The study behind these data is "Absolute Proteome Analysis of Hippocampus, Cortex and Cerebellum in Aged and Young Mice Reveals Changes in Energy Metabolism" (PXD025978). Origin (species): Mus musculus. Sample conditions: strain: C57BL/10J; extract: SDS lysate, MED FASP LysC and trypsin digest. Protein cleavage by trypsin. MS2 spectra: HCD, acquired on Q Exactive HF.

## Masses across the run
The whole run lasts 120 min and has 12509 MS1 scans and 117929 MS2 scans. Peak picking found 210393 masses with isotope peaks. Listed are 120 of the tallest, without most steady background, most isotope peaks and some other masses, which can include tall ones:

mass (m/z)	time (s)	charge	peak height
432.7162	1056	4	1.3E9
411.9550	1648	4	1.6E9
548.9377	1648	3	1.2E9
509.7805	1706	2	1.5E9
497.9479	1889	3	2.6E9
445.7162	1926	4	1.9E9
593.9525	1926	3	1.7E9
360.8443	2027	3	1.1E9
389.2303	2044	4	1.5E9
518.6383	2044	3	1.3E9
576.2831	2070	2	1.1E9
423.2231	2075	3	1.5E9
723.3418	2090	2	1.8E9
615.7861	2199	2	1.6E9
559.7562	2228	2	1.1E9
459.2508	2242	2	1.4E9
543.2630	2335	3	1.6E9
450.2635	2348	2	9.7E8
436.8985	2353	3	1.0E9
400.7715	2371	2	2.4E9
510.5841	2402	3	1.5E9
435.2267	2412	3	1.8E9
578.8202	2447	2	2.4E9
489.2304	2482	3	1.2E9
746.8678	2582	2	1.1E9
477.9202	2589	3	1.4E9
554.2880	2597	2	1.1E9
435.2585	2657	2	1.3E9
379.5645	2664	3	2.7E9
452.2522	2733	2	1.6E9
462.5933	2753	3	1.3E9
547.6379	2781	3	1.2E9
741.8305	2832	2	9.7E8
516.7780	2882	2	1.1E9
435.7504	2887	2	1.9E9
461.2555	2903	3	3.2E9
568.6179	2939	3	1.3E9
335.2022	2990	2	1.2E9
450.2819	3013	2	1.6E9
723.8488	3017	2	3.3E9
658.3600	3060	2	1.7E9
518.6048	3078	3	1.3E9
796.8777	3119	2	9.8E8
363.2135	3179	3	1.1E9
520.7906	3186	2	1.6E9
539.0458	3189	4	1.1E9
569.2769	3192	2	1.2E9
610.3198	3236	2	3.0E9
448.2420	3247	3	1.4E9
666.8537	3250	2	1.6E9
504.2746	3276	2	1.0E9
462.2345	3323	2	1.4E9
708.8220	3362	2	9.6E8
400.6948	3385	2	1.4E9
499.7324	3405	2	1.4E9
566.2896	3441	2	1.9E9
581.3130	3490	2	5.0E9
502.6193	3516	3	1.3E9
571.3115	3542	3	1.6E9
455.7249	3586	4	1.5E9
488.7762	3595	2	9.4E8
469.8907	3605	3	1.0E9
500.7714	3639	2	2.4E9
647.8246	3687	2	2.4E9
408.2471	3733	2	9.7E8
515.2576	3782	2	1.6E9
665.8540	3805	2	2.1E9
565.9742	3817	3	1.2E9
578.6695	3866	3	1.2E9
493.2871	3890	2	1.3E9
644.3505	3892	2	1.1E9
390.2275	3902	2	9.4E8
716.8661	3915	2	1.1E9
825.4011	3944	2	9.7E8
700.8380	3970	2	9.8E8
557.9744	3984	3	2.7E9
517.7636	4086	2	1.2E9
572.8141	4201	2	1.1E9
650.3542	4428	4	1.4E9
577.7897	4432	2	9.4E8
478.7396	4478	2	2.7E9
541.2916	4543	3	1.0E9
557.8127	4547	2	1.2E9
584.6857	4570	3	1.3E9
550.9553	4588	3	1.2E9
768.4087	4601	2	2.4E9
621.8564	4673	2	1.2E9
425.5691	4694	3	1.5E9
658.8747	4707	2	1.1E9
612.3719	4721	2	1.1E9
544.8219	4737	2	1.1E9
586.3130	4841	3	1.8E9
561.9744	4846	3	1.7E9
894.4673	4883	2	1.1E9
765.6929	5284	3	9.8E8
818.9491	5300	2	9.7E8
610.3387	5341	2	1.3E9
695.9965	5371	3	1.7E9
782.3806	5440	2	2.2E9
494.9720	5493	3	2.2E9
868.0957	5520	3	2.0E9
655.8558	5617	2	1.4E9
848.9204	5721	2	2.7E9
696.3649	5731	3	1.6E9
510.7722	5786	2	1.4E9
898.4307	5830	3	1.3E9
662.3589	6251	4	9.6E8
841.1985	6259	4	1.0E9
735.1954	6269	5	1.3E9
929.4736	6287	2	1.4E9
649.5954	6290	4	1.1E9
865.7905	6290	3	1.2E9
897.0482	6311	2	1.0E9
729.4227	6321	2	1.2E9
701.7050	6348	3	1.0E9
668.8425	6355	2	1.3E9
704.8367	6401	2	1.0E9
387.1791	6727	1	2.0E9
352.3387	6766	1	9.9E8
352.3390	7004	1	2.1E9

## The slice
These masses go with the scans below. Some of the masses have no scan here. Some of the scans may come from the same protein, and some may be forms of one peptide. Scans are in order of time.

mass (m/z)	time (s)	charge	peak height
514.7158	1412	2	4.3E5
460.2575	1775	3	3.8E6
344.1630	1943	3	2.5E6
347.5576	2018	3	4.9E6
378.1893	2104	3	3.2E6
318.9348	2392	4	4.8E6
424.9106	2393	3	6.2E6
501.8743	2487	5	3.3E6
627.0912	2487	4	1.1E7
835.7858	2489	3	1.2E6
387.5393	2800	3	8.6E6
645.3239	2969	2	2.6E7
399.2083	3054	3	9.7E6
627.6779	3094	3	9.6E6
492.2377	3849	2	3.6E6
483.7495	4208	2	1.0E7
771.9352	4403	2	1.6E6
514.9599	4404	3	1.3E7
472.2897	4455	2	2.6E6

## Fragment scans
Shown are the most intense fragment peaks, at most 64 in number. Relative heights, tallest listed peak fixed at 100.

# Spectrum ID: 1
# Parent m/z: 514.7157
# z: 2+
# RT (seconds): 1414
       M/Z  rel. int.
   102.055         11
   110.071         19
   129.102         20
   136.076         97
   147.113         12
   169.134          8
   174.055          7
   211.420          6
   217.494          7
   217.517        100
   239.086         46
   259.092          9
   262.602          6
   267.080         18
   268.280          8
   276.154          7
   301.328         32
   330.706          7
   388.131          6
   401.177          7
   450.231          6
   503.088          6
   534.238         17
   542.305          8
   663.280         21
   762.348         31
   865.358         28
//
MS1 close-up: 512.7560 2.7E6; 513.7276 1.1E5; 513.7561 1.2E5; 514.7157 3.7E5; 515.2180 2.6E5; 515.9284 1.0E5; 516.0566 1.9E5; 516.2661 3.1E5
Matches: {"YCVEEEEK": "99%"}
From: General transcription factor II-I (Gtf2i, Q9ESZ8)
Identified fragments:
Imm-Y: 136.08
a2+: 239.09
y6+: 762.35
y7+: 865.36
y5+: 663.28
y1-H2O+: 129.10
b2+: 267.08
y4+: 534.24
y1+: 147.11
Imm-E: 102.06
int EE: 259.09
y2+: 276.15
int EEE: 388.13

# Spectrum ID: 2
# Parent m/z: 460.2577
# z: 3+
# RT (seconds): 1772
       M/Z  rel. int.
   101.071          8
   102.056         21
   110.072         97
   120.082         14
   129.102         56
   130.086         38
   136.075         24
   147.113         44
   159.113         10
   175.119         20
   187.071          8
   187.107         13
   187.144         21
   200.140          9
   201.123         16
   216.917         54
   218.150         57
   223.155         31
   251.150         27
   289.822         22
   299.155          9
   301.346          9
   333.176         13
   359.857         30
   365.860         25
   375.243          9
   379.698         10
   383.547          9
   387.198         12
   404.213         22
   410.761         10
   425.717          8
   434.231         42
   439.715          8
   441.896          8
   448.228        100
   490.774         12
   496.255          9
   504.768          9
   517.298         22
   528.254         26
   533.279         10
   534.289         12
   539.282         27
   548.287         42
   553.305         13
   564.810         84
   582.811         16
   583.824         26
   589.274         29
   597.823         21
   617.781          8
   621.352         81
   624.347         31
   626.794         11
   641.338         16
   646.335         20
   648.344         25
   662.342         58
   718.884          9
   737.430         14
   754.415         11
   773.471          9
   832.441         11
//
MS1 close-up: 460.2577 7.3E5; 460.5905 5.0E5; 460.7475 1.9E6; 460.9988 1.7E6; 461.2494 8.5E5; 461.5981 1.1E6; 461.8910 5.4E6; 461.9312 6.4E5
Matches: {"HLGGRVLAAEAER": "50%", "DRQQLLAYRSK as its M+1 isotope": "25%"}
From: General transcription factor II-I (Gtf2i, Q9ESZ8), if the peptide is right
Identified fragments, assuming the first:
Imm-H: 110.07
y11++: 564.81
y12++: 621.35
a2+: 223.16
b2+: 251.15
Imm-E: 102.06
y1+: 175.12
Probable co-eluting peptide: RTESRQHLSVELADAK, 4+, precursor 460.75. Ions: y1+ 147.11, y2+ 218.15, y3+ 333.18, b3+ 387.20, y4+ 404.21, y5+ 517.30, y8+ 832.44

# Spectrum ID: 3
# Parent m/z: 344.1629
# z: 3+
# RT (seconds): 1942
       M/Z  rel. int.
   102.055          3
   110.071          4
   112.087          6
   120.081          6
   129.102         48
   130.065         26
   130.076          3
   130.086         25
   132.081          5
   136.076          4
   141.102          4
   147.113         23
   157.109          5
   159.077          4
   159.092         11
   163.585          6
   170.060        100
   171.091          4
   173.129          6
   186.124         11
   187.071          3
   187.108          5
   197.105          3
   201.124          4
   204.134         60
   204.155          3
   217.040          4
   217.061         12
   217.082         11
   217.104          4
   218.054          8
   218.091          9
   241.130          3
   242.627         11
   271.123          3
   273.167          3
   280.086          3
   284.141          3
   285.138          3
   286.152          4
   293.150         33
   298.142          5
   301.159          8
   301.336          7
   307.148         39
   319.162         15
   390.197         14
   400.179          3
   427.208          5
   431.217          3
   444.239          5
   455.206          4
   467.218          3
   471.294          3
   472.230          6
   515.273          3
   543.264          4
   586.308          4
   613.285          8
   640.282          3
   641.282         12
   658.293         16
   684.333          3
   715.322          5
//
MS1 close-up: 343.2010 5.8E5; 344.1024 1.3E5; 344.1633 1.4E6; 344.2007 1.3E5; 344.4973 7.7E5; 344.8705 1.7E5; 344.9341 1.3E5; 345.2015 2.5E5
Matches: none found

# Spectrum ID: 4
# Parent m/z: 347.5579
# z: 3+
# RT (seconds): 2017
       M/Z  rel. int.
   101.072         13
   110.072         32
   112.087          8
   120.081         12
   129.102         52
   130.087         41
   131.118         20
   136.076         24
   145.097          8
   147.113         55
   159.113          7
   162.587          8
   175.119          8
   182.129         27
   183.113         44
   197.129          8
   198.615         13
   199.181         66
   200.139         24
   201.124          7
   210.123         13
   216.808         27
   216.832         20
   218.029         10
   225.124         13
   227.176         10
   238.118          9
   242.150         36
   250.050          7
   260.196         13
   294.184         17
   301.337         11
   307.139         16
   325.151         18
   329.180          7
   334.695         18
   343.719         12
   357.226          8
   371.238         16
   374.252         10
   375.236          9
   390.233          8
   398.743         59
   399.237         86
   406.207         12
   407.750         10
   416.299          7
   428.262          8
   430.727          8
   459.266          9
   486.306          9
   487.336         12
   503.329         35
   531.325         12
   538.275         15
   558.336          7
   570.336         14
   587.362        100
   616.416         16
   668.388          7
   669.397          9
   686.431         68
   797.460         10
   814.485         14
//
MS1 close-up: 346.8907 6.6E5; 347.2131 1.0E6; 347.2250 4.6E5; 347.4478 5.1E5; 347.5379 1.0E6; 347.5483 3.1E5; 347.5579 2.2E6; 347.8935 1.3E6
Matches: {"IIQVGNRIK": "99%"}
From: General transcription factor II-I (Gtf2i, Q9ESZ8)
Identified fragments:
y5+: 587.36
y7-NH3++: 399.24
y6+: 686.43
a2+: 199.18
y1+: 147.11
y1-H2O+: 129.10
y1-NH3+: 130.09
int IQ: 242.15
y3-NH3++: 200.14
y5++: 294.18
y5-NH3+: 570.34
y7+: 814.49
Imm-Q: 101.07
y2+: 260.20
y6++: 343.72
y7++: 407.75
b2+: 227.18
y7-NH3+: 797.46
y6-NH3+: 669.40
Imm-R-NH3: 112.09
y3+: 416.30

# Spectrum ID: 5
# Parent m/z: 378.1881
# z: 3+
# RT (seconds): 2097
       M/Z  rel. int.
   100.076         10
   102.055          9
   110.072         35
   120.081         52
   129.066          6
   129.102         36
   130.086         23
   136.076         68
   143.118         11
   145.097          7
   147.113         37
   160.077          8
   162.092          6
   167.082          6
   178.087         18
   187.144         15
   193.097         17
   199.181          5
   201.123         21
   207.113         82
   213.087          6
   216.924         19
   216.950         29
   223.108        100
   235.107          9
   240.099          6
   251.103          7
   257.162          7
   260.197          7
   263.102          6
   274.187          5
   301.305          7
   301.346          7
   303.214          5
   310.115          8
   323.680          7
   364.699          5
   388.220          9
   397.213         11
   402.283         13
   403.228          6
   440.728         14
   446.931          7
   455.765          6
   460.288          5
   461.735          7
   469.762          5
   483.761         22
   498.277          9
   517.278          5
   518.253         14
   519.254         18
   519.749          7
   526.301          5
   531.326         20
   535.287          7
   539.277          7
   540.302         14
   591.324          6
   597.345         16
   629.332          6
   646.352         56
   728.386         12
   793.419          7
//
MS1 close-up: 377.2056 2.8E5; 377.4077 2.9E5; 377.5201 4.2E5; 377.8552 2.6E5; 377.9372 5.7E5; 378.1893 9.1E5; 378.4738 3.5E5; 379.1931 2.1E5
Matches: unassigned

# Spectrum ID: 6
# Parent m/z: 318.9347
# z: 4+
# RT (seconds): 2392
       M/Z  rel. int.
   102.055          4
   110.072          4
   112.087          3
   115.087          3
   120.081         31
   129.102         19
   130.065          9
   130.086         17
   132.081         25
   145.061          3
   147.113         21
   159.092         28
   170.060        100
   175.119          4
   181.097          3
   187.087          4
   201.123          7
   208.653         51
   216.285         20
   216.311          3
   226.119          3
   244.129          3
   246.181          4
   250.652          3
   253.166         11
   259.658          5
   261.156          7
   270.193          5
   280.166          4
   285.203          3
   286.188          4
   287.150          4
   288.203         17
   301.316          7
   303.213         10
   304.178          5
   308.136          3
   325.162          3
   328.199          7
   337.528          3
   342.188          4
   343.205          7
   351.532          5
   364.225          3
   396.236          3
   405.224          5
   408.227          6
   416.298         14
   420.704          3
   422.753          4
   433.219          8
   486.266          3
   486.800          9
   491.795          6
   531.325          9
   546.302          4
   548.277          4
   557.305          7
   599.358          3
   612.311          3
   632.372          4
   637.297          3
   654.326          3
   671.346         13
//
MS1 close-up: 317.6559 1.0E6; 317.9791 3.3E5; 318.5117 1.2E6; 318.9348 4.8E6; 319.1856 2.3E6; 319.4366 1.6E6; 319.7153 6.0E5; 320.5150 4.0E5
Matches: {"WNARITDLRK": "99%"}
From: General transcription factor II-I (Gtf2i, Q9ESZ8)
Identified fragments:
y3++: 208.65
Imm-W: 159.09
y1+: 147.11
y1-H2O+: 129.10
y1-NH3+: 130.09
y3+: 416.30
y2+: 303.21
y4+: 531.33
y8++: 486.80
y2-NH3+: 286.19
int NAR: 342.19
y5+: 632.37
Imm-R-NH3: 112.09
y6-H2O++: 364.23
int RITD: 486.27
y2-H2O+: 285.20
b7-NH3++: 420.70

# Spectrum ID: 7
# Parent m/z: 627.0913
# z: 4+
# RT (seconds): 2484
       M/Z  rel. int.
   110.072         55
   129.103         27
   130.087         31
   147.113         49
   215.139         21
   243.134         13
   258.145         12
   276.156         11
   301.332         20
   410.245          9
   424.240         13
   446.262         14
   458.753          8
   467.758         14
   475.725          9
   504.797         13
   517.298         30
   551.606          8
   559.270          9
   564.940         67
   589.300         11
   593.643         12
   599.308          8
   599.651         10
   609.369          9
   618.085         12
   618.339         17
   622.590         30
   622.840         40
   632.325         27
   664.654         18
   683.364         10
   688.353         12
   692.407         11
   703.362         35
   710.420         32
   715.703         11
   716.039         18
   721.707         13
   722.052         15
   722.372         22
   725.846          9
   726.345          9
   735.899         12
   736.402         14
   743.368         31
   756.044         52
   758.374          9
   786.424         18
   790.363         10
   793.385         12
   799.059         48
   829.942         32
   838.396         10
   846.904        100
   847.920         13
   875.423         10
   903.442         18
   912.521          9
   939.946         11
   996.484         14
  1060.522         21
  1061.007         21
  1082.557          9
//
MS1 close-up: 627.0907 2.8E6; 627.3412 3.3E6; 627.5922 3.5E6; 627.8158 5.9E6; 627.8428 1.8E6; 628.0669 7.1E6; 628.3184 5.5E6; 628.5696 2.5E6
Matches: {"RPELLTHSTTEVTQPRTNTPVK": "90%"}
From: General transcription factor II-I (Gtf2i, Q9ESZ8)
Identified fragments:
Imm-H: 110.07
y1+: 147.11
parent-NH3++++: 622.84
b6+: 710.42
y15++: 829.94
y1-NH3+: 130.09
parent-H2O++++: 622.59
y1-H2O+: 129.10
y14++: 786.42
b8++: 467.76
y13++ 13C: 736.40
b7++: 424.24
b19+++: 721.71
y13++: 735.90
b6-H2O+: 692.41
y8+: 912.52
b5+: 609.37
y16+++: 599.31
b8-H2O++: 458.75
Probable co-eluting peptide: IETQRDIHQRANDDLADAGLEK, 4+, precursor 627.82. Ions: b2+ 243.13, y2+ 276.16, y4+ 446.26, y5+ 517.30, y6+ 632.33, y7+ 703.36, b6+ 743.37

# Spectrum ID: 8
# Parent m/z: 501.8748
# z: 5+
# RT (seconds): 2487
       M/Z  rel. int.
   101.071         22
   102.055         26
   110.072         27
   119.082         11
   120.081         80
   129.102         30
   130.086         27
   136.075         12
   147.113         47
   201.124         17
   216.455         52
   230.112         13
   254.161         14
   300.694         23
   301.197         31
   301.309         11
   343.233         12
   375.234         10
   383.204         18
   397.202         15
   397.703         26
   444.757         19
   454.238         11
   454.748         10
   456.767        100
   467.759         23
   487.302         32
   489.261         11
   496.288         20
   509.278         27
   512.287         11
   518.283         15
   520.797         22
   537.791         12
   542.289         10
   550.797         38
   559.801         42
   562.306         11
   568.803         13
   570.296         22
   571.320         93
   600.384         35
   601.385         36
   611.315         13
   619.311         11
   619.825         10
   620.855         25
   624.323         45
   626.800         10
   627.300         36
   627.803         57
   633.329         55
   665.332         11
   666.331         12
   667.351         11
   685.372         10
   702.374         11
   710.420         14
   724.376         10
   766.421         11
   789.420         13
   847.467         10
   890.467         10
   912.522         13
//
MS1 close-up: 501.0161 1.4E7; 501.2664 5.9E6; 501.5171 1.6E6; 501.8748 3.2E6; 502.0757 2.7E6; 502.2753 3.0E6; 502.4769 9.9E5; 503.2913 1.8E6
The same neutral mass as scan 7, in a different charge state and at about the same time. The peaks in common include scan 7's b6+, b8++, y1+ and y8+.
Matches: {"RPELLTHSTTEVTQPRTNTPVK": "99%"}
From: General transcription factor II-I (Gtf2i, Q9ESZ8)
Identified fragments:
y8++: 456.77
y10++: 571.32
b11++: 633.33
y1+: 147.11
b11-H2O++: 624.32
b10-H2O++: 559.80
y1-H2O+: 129.10
y1-NH3+: 130.09
b9-H2O++: 509.28
Imm-H: 110.07
Imm-E: 102.06
y11++: 620.86
b8++: 467.76
Imm-Q: 101.07
y9++: 520.80
int PRTNT: 570.30
b4+: 496.29
b3+: 383.20
int VT: 201.12
b9++: 518.28
b2+: 254.16
b6+: 710.42
int TQ: 230.11
y8+: 912.52
b10++: 568.80
y3+: 343.23
y9-NH3++: 512.29
int PRTNTP: 667.35
b13+++: 489.26
y12++: 685.37
b13-H2O++: 724.38

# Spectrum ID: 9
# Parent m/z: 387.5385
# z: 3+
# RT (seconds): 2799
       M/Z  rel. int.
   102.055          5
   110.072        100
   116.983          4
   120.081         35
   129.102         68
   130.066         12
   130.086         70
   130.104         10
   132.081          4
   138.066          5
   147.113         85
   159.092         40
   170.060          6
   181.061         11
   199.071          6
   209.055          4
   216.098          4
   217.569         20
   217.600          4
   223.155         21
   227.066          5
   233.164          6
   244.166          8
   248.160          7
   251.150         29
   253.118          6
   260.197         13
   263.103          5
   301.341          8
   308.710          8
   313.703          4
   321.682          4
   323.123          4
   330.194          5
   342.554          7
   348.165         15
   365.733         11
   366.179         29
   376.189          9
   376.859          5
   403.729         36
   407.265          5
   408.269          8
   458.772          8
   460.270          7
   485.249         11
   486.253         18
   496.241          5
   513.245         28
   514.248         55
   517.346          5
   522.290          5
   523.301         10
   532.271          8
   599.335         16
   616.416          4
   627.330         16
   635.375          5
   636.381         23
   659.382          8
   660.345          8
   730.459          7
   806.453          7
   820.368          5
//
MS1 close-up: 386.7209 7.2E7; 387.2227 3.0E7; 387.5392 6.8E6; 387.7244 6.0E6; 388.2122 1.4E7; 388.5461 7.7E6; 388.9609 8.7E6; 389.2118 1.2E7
Matches: {"EDWNVRITK": "99%"}
From: General transcription factor II-I (Gtf2i, Q9ESZ8)
Identified fragments:
y1+: 147.11
y1-NH3+: 130.09
y1-H2O+: 129.10
Imm-W: 159.09
y6++: 365.73
y1-H2O+ 13C: 130.10
y7++: 458.77
y5++: 308.71
y6+: 730.46
y2+: 248.16
a1+: 102.06
y4+: 517.35
b2-H2O+: 227.07
y5+: 616.42

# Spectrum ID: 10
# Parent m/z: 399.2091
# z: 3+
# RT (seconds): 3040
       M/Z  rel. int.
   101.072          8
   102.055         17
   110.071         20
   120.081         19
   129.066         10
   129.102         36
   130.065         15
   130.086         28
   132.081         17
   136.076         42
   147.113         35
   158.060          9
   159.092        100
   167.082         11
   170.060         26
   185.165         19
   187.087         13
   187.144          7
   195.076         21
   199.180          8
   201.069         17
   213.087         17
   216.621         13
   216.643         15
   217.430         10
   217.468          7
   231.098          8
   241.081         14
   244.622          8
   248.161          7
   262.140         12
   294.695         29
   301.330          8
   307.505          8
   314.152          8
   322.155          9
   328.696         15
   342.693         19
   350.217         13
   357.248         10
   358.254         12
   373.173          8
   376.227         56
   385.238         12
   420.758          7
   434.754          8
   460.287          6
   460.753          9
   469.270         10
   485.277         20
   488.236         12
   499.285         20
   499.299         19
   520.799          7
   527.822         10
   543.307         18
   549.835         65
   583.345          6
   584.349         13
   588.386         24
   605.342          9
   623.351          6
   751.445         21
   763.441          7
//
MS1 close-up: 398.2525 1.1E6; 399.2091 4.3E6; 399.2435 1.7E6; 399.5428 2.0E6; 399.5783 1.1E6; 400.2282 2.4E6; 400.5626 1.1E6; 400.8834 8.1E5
Matches: {"EEWYARITK": "85%"}
From: General transcription factor II-I (Gtf2i, Q9ESZ8)
Identified fragments:
Imm-W: 159.09
y6++: 376.23
Imm-Y: 136.08
y1-H2O+: 129.10
y1+: 147.11
y5++: 294.70
y1-NH3+: 130.09
y5+: 588.39
y6+: 751.45
a1+: 102.06
b2-H2O+: 241.08
y7++: 469.27
y7-NH3++: 460.75
a2+: 231.10
y2+: 248.16

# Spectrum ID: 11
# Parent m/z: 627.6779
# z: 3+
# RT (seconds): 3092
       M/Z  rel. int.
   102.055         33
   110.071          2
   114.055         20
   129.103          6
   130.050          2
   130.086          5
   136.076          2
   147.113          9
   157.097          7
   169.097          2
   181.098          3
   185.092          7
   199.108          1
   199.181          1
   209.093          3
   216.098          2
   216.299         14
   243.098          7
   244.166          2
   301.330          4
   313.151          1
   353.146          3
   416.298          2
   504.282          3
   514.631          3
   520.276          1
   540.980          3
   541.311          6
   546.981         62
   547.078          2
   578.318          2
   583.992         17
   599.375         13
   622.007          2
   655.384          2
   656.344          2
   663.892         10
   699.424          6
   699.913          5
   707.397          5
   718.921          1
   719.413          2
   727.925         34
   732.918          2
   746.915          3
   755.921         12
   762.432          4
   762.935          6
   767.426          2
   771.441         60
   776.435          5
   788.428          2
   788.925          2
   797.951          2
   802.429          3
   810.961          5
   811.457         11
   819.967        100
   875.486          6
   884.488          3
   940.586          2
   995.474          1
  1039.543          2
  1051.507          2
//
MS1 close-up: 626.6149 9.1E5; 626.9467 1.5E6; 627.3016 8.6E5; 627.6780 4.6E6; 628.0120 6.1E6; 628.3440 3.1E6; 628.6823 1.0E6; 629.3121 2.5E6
Matches: {"[+42.0106]-AEPSGAETRPQIRVTVK": "99%"}
From: Ubiquilin-4 (Ubqln4, Q99NB8)
Identified fragments:
y15++: 819.97
y15+++: 546.98
y14++: 771.44
y13++: 727.93
Imm-E: 102.06
b1+: 114.06
y10++: 599.38
y15-NH3++: 811.46
y11++: 663.89
y1+: 147.11
b2+: 243.10
int PS-CO: 157.10
int PS: 185.09
y16-H2O++: 875.49
y1-H2O+: 129.10
y14-NH3++: 762.94
y1-NH3+: 130.09
y15-H2O++: 810.96
y14-H2O++: 762.43
y16++: 884.49
y14+++: 514.63
y13-NH3++: 719.41
y8+: 940.59
int SGA: 216.10
y11-NH3++: 655.38
parent-NH3+++: 622.01
y13-H2O++: 718.92
int PSGA: 313.15

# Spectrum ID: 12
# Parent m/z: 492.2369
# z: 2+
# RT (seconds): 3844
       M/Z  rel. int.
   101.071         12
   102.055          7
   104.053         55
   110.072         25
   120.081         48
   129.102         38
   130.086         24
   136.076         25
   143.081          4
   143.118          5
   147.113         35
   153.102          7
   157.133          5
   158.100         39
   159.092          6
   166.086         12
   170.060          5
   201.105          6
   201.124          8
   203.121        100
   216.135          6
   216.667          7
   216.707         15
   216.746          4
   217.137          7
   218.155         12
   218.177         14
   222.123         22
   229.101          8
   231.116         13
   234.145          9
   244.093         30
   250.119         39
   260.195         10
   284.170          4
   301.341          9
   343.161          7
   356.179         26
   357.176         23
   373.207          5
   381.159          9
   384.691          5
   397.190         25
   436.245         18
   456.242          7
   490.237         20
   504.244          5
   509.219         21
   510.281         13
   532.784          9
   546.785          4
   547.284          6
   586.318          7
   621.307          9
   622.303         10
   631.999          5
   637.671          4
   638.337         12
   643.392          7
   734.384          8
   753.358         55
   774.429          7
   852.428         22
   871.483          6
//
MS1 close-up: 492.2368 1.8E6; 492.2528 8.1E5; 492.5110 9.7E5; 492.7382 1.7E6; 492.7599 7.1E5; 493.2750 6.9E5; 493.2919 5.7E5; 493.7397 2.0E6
Matches: {"MVDQLFCK": "99%"}
From: General transcription factor II-I (Gtf2i, Q9ESZ8)
Identified fragments:
a2+: 203.12
y6+: 753.36
Imm-M: 104.05
Imm-F: 120.08
y2+: 250.12
y1-H2O+: 129.10
y1+: 147.11
int DQ: 244.09
y3+: 397.19
y1-NH3+: 130.09
int DQL: 357.18
y7+: 852.43
b2+: 231.12
y5+: 638.34
Imm-Q: 101.07
y5-NH3+: 621.31
int VDQL: 456.24
int VDQ: 343.16
int DQLF: 504.24

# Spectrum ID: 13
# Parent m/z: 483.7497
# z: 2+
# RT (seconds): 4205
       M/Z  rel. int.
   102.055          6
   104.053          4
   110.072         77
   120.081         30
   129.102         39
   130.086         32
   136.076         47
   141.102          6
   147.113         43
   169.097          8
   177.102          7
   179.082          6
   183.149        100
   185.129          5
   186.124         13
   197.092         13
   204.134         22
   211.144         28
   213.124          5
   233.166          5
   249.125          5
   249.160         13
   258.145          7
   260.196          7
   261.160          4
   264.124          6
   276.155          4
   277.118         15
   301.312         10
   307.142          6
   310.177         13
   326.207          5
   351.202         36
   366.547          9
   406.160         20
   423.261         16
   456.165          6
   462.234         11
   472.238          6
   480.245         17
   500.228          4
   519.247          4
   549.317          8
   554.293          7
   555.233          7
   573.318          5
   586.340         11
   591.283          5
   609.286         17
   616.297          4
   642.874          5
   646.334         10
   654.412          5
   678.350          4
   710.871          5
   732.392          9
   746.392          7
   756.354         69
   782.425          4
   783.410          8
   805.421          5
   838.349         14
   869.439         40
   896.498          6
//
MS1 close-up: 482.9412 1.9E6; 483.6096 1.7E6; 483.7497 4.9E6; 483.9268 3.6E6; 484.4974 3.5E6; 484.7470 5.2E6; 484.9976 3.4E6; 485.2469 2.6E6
Matches: {"PLFEEFGK": "99%"}
From: CUGBP Elav-like family member 4 (Celf4, Q7TSY6)
Identified fragments:
a2+: 183.15
y6+: 756.35
y1+: 147.11
y7+: 869.44
y1-H2O+: 129.10
y3+: 351.20
y1-NH3+: 130.09
Imm-F: 120.08
b2+: 211.14
y2+: 204.13
int FEE: 406.16
y5+: 609.29
y4+: 480.25
int FE: 277.12
y2-H2O+: 186.12
y4-H2O+: 462.23
Imm-E: 102.06
int FE-CO: 249.13
int LF-CO: 233.17
int LFEE: 519.25
int LF: 261.16
b5+: 616.30

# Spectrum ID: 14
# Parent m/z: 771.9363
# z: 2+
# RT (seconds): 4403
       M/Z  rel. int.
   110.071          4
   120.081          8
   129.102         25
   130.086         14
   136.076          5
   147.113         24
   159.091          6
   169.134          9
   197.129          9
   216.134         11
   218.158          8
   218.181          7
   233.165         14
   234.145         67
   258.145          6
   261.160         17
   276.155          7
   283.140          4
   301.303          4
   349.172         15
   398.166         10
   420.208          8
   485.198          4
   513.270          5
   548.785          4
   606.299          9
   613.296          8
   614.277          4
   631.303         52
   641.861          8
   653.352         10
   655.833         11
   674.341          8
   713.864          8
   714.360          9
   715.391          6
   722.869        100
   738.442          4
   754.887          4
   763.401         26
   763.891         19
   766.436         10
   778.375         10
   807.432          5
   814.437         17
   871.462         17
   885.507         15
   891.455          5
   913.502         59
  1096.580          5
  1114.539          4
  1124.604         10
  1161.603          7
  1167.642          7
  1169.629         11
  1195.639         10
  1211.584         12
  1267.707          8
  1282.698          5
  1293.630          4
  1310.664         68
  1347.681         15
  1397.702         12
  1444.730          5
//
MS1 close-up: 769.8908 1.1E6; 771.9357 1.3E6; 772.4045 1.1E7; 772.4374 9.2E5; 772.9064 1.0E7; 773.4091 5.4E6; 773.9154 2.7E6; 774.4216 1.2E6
Matches: {"LFIGQIPRNLDEK": "99%"}
From: CUGBP Elav-like family member 4 (Celf4, Q7TSY6)
Identified fragments:
y1-H2O+: 129.10
y1+: 147.11
b2+: 261.16
y7+: 871.46
a2+: 233.17
y1-NH3+: 130.09
y10+: 1169.63
b11+: 1267.71
Imm-F: 120.08
y11++: 641.86
y2+: 276.16
y12++: 715.39
y2-H2O+: 258.15
y11+: 1282.70
Probable co-eluting peptide: VPWNRLFPNADSK, 2+, precursor 772.40. Ions: b2+ 197.13, y2+ 234.15, y3+ 349.17, y4+ 420.21, y6+ 631.30, b5+ 653.35, b6+ 766.44, y7+ 778.38, y8+ 891.46, b7+ 913.50, b9+ 1124.60, y10+ 1161.60, b10+ 1195.64, b11+ 1310.66, y11+ 1347.68, b12+ 1397.70, y12+ 1444.73

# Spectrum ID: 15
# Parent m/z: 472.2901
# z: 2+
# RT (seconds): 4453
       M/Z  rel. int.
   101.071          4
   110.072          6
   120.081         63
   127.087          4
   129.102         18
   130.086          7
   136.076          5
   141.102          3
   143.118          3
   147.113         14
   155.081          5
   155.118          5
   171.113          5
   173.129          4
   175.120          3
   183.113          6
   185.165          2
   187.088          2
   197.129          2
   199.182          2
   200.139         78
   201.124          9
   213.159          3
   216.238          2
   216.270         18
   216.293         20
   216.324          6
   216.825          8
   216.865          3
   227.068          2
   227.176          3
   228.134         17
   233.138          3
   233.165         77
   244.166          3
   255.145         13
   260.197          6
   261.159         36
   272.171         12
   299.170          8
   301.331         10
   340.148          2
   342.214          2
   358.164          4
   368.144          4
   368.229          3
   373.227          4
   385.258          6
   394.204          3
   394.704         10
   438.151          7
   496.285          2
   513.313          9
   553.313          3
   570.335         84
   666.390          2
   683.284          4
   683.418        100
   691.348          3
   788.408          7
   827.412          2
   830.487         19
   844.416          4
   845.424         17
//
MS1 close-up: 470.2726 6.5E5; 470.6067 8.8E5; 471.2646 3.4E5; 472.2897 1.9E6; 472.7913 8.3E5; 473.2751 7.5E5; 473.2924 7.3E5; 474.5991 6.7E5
Against scan 14, the neutral mass is about 599.29 Da lighter. Recurring here: scan 14's b2+. Moved by the same mass, divided by the ion's charge: that scan's y7+ to 272.17 (y2+ here), y10+ to 570.34 (y5+ here), y11+ to 683.42 (y6+ here), y11++ to 342.21 (y6++ here).
Matches: {"LFIGQIPR": "99%"}
From: CUGBP Elav-like family member 4 (Celf4, Q7TSY6)
Identified fragments:
y6+: 683.42
y5+: 570.34
a2+: 233.17
Imm-F: 120.08
b2+: 261.16
y7+: 830.49
y2-NH3+: 255.15
y2+: 272.17
y4+: 513.31
int IGQ: 299.17
y3+: 385.26
int IG: 171.11
Imm-Q: 101.07
y1+: 175.12
int IG-CO: 143.12
y5-NH3+: 553.31
y3-NH3+: 368.23
y6++: 342.21
y6-NH3+: 666.39
y4-NH3+: 496.29

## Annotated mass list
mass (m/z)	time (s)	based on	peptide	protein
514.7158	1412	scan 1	YCVEEEEK	Gtf2i
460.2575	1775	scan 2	HLGGRVLAAEAER (uncertain)	Gtf2i, if the peptide is right
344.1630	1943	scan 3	unassigned	-
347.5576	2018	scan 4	IIQVGNRIK	Gtf2i
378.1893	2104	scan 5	unassigned	-
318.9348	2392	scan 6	WNARITDLRK	Gtf2i
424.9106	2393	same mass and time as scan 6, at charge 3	WNARITDLRK	Gtf2i
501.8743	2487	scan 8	RPELLTHSTTEVTQPRTNTPVK	Gtf2i
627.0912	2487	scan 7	RPELLTHSTTEVTQPRTNTPVK	Gtf2i
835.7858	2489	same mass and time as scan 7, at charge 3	RPELLTHSTTEVTQPRTNTPVK	Gtf2i
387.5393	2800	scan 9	EDWNVRITK	Gtf2i
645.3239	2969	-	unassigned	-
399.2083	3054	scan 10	EEWYARITK	Gtf2i
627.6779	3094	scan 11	[+42.0106]-AEPSGAETRPQIRVTVK	Ubqln4
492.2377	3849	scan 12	MVDQLFCK	Gtf2i
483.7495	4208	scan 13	PLFEEFGK	Celf4
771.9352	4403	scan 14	LFIGQIPRNLDEK	Celf4
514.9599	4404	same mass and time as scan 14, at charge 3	LFIGQIPRNLDEK	Celf4
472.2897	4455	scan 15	LFIGQIPR	Celf4

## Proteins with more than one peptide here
- Scans 1, 4, 6, 7, 8, 9, 10 and 12: 7 peptides of General transcription factor II-I (Gtf2i, Q9ESZ8). These scans cover residues 79-86, 354-363, 457-465, 469-476, 527-535 and 540-570 of its 998 residues. Scan 2 may belong here too.
- Scans 13, 14 and 15: 3 peptides of CUGBP Elav-like family member 4 (Celf4, Q7TSY6). These scans cover residues 56-68 and 72-79 of its 486 residues.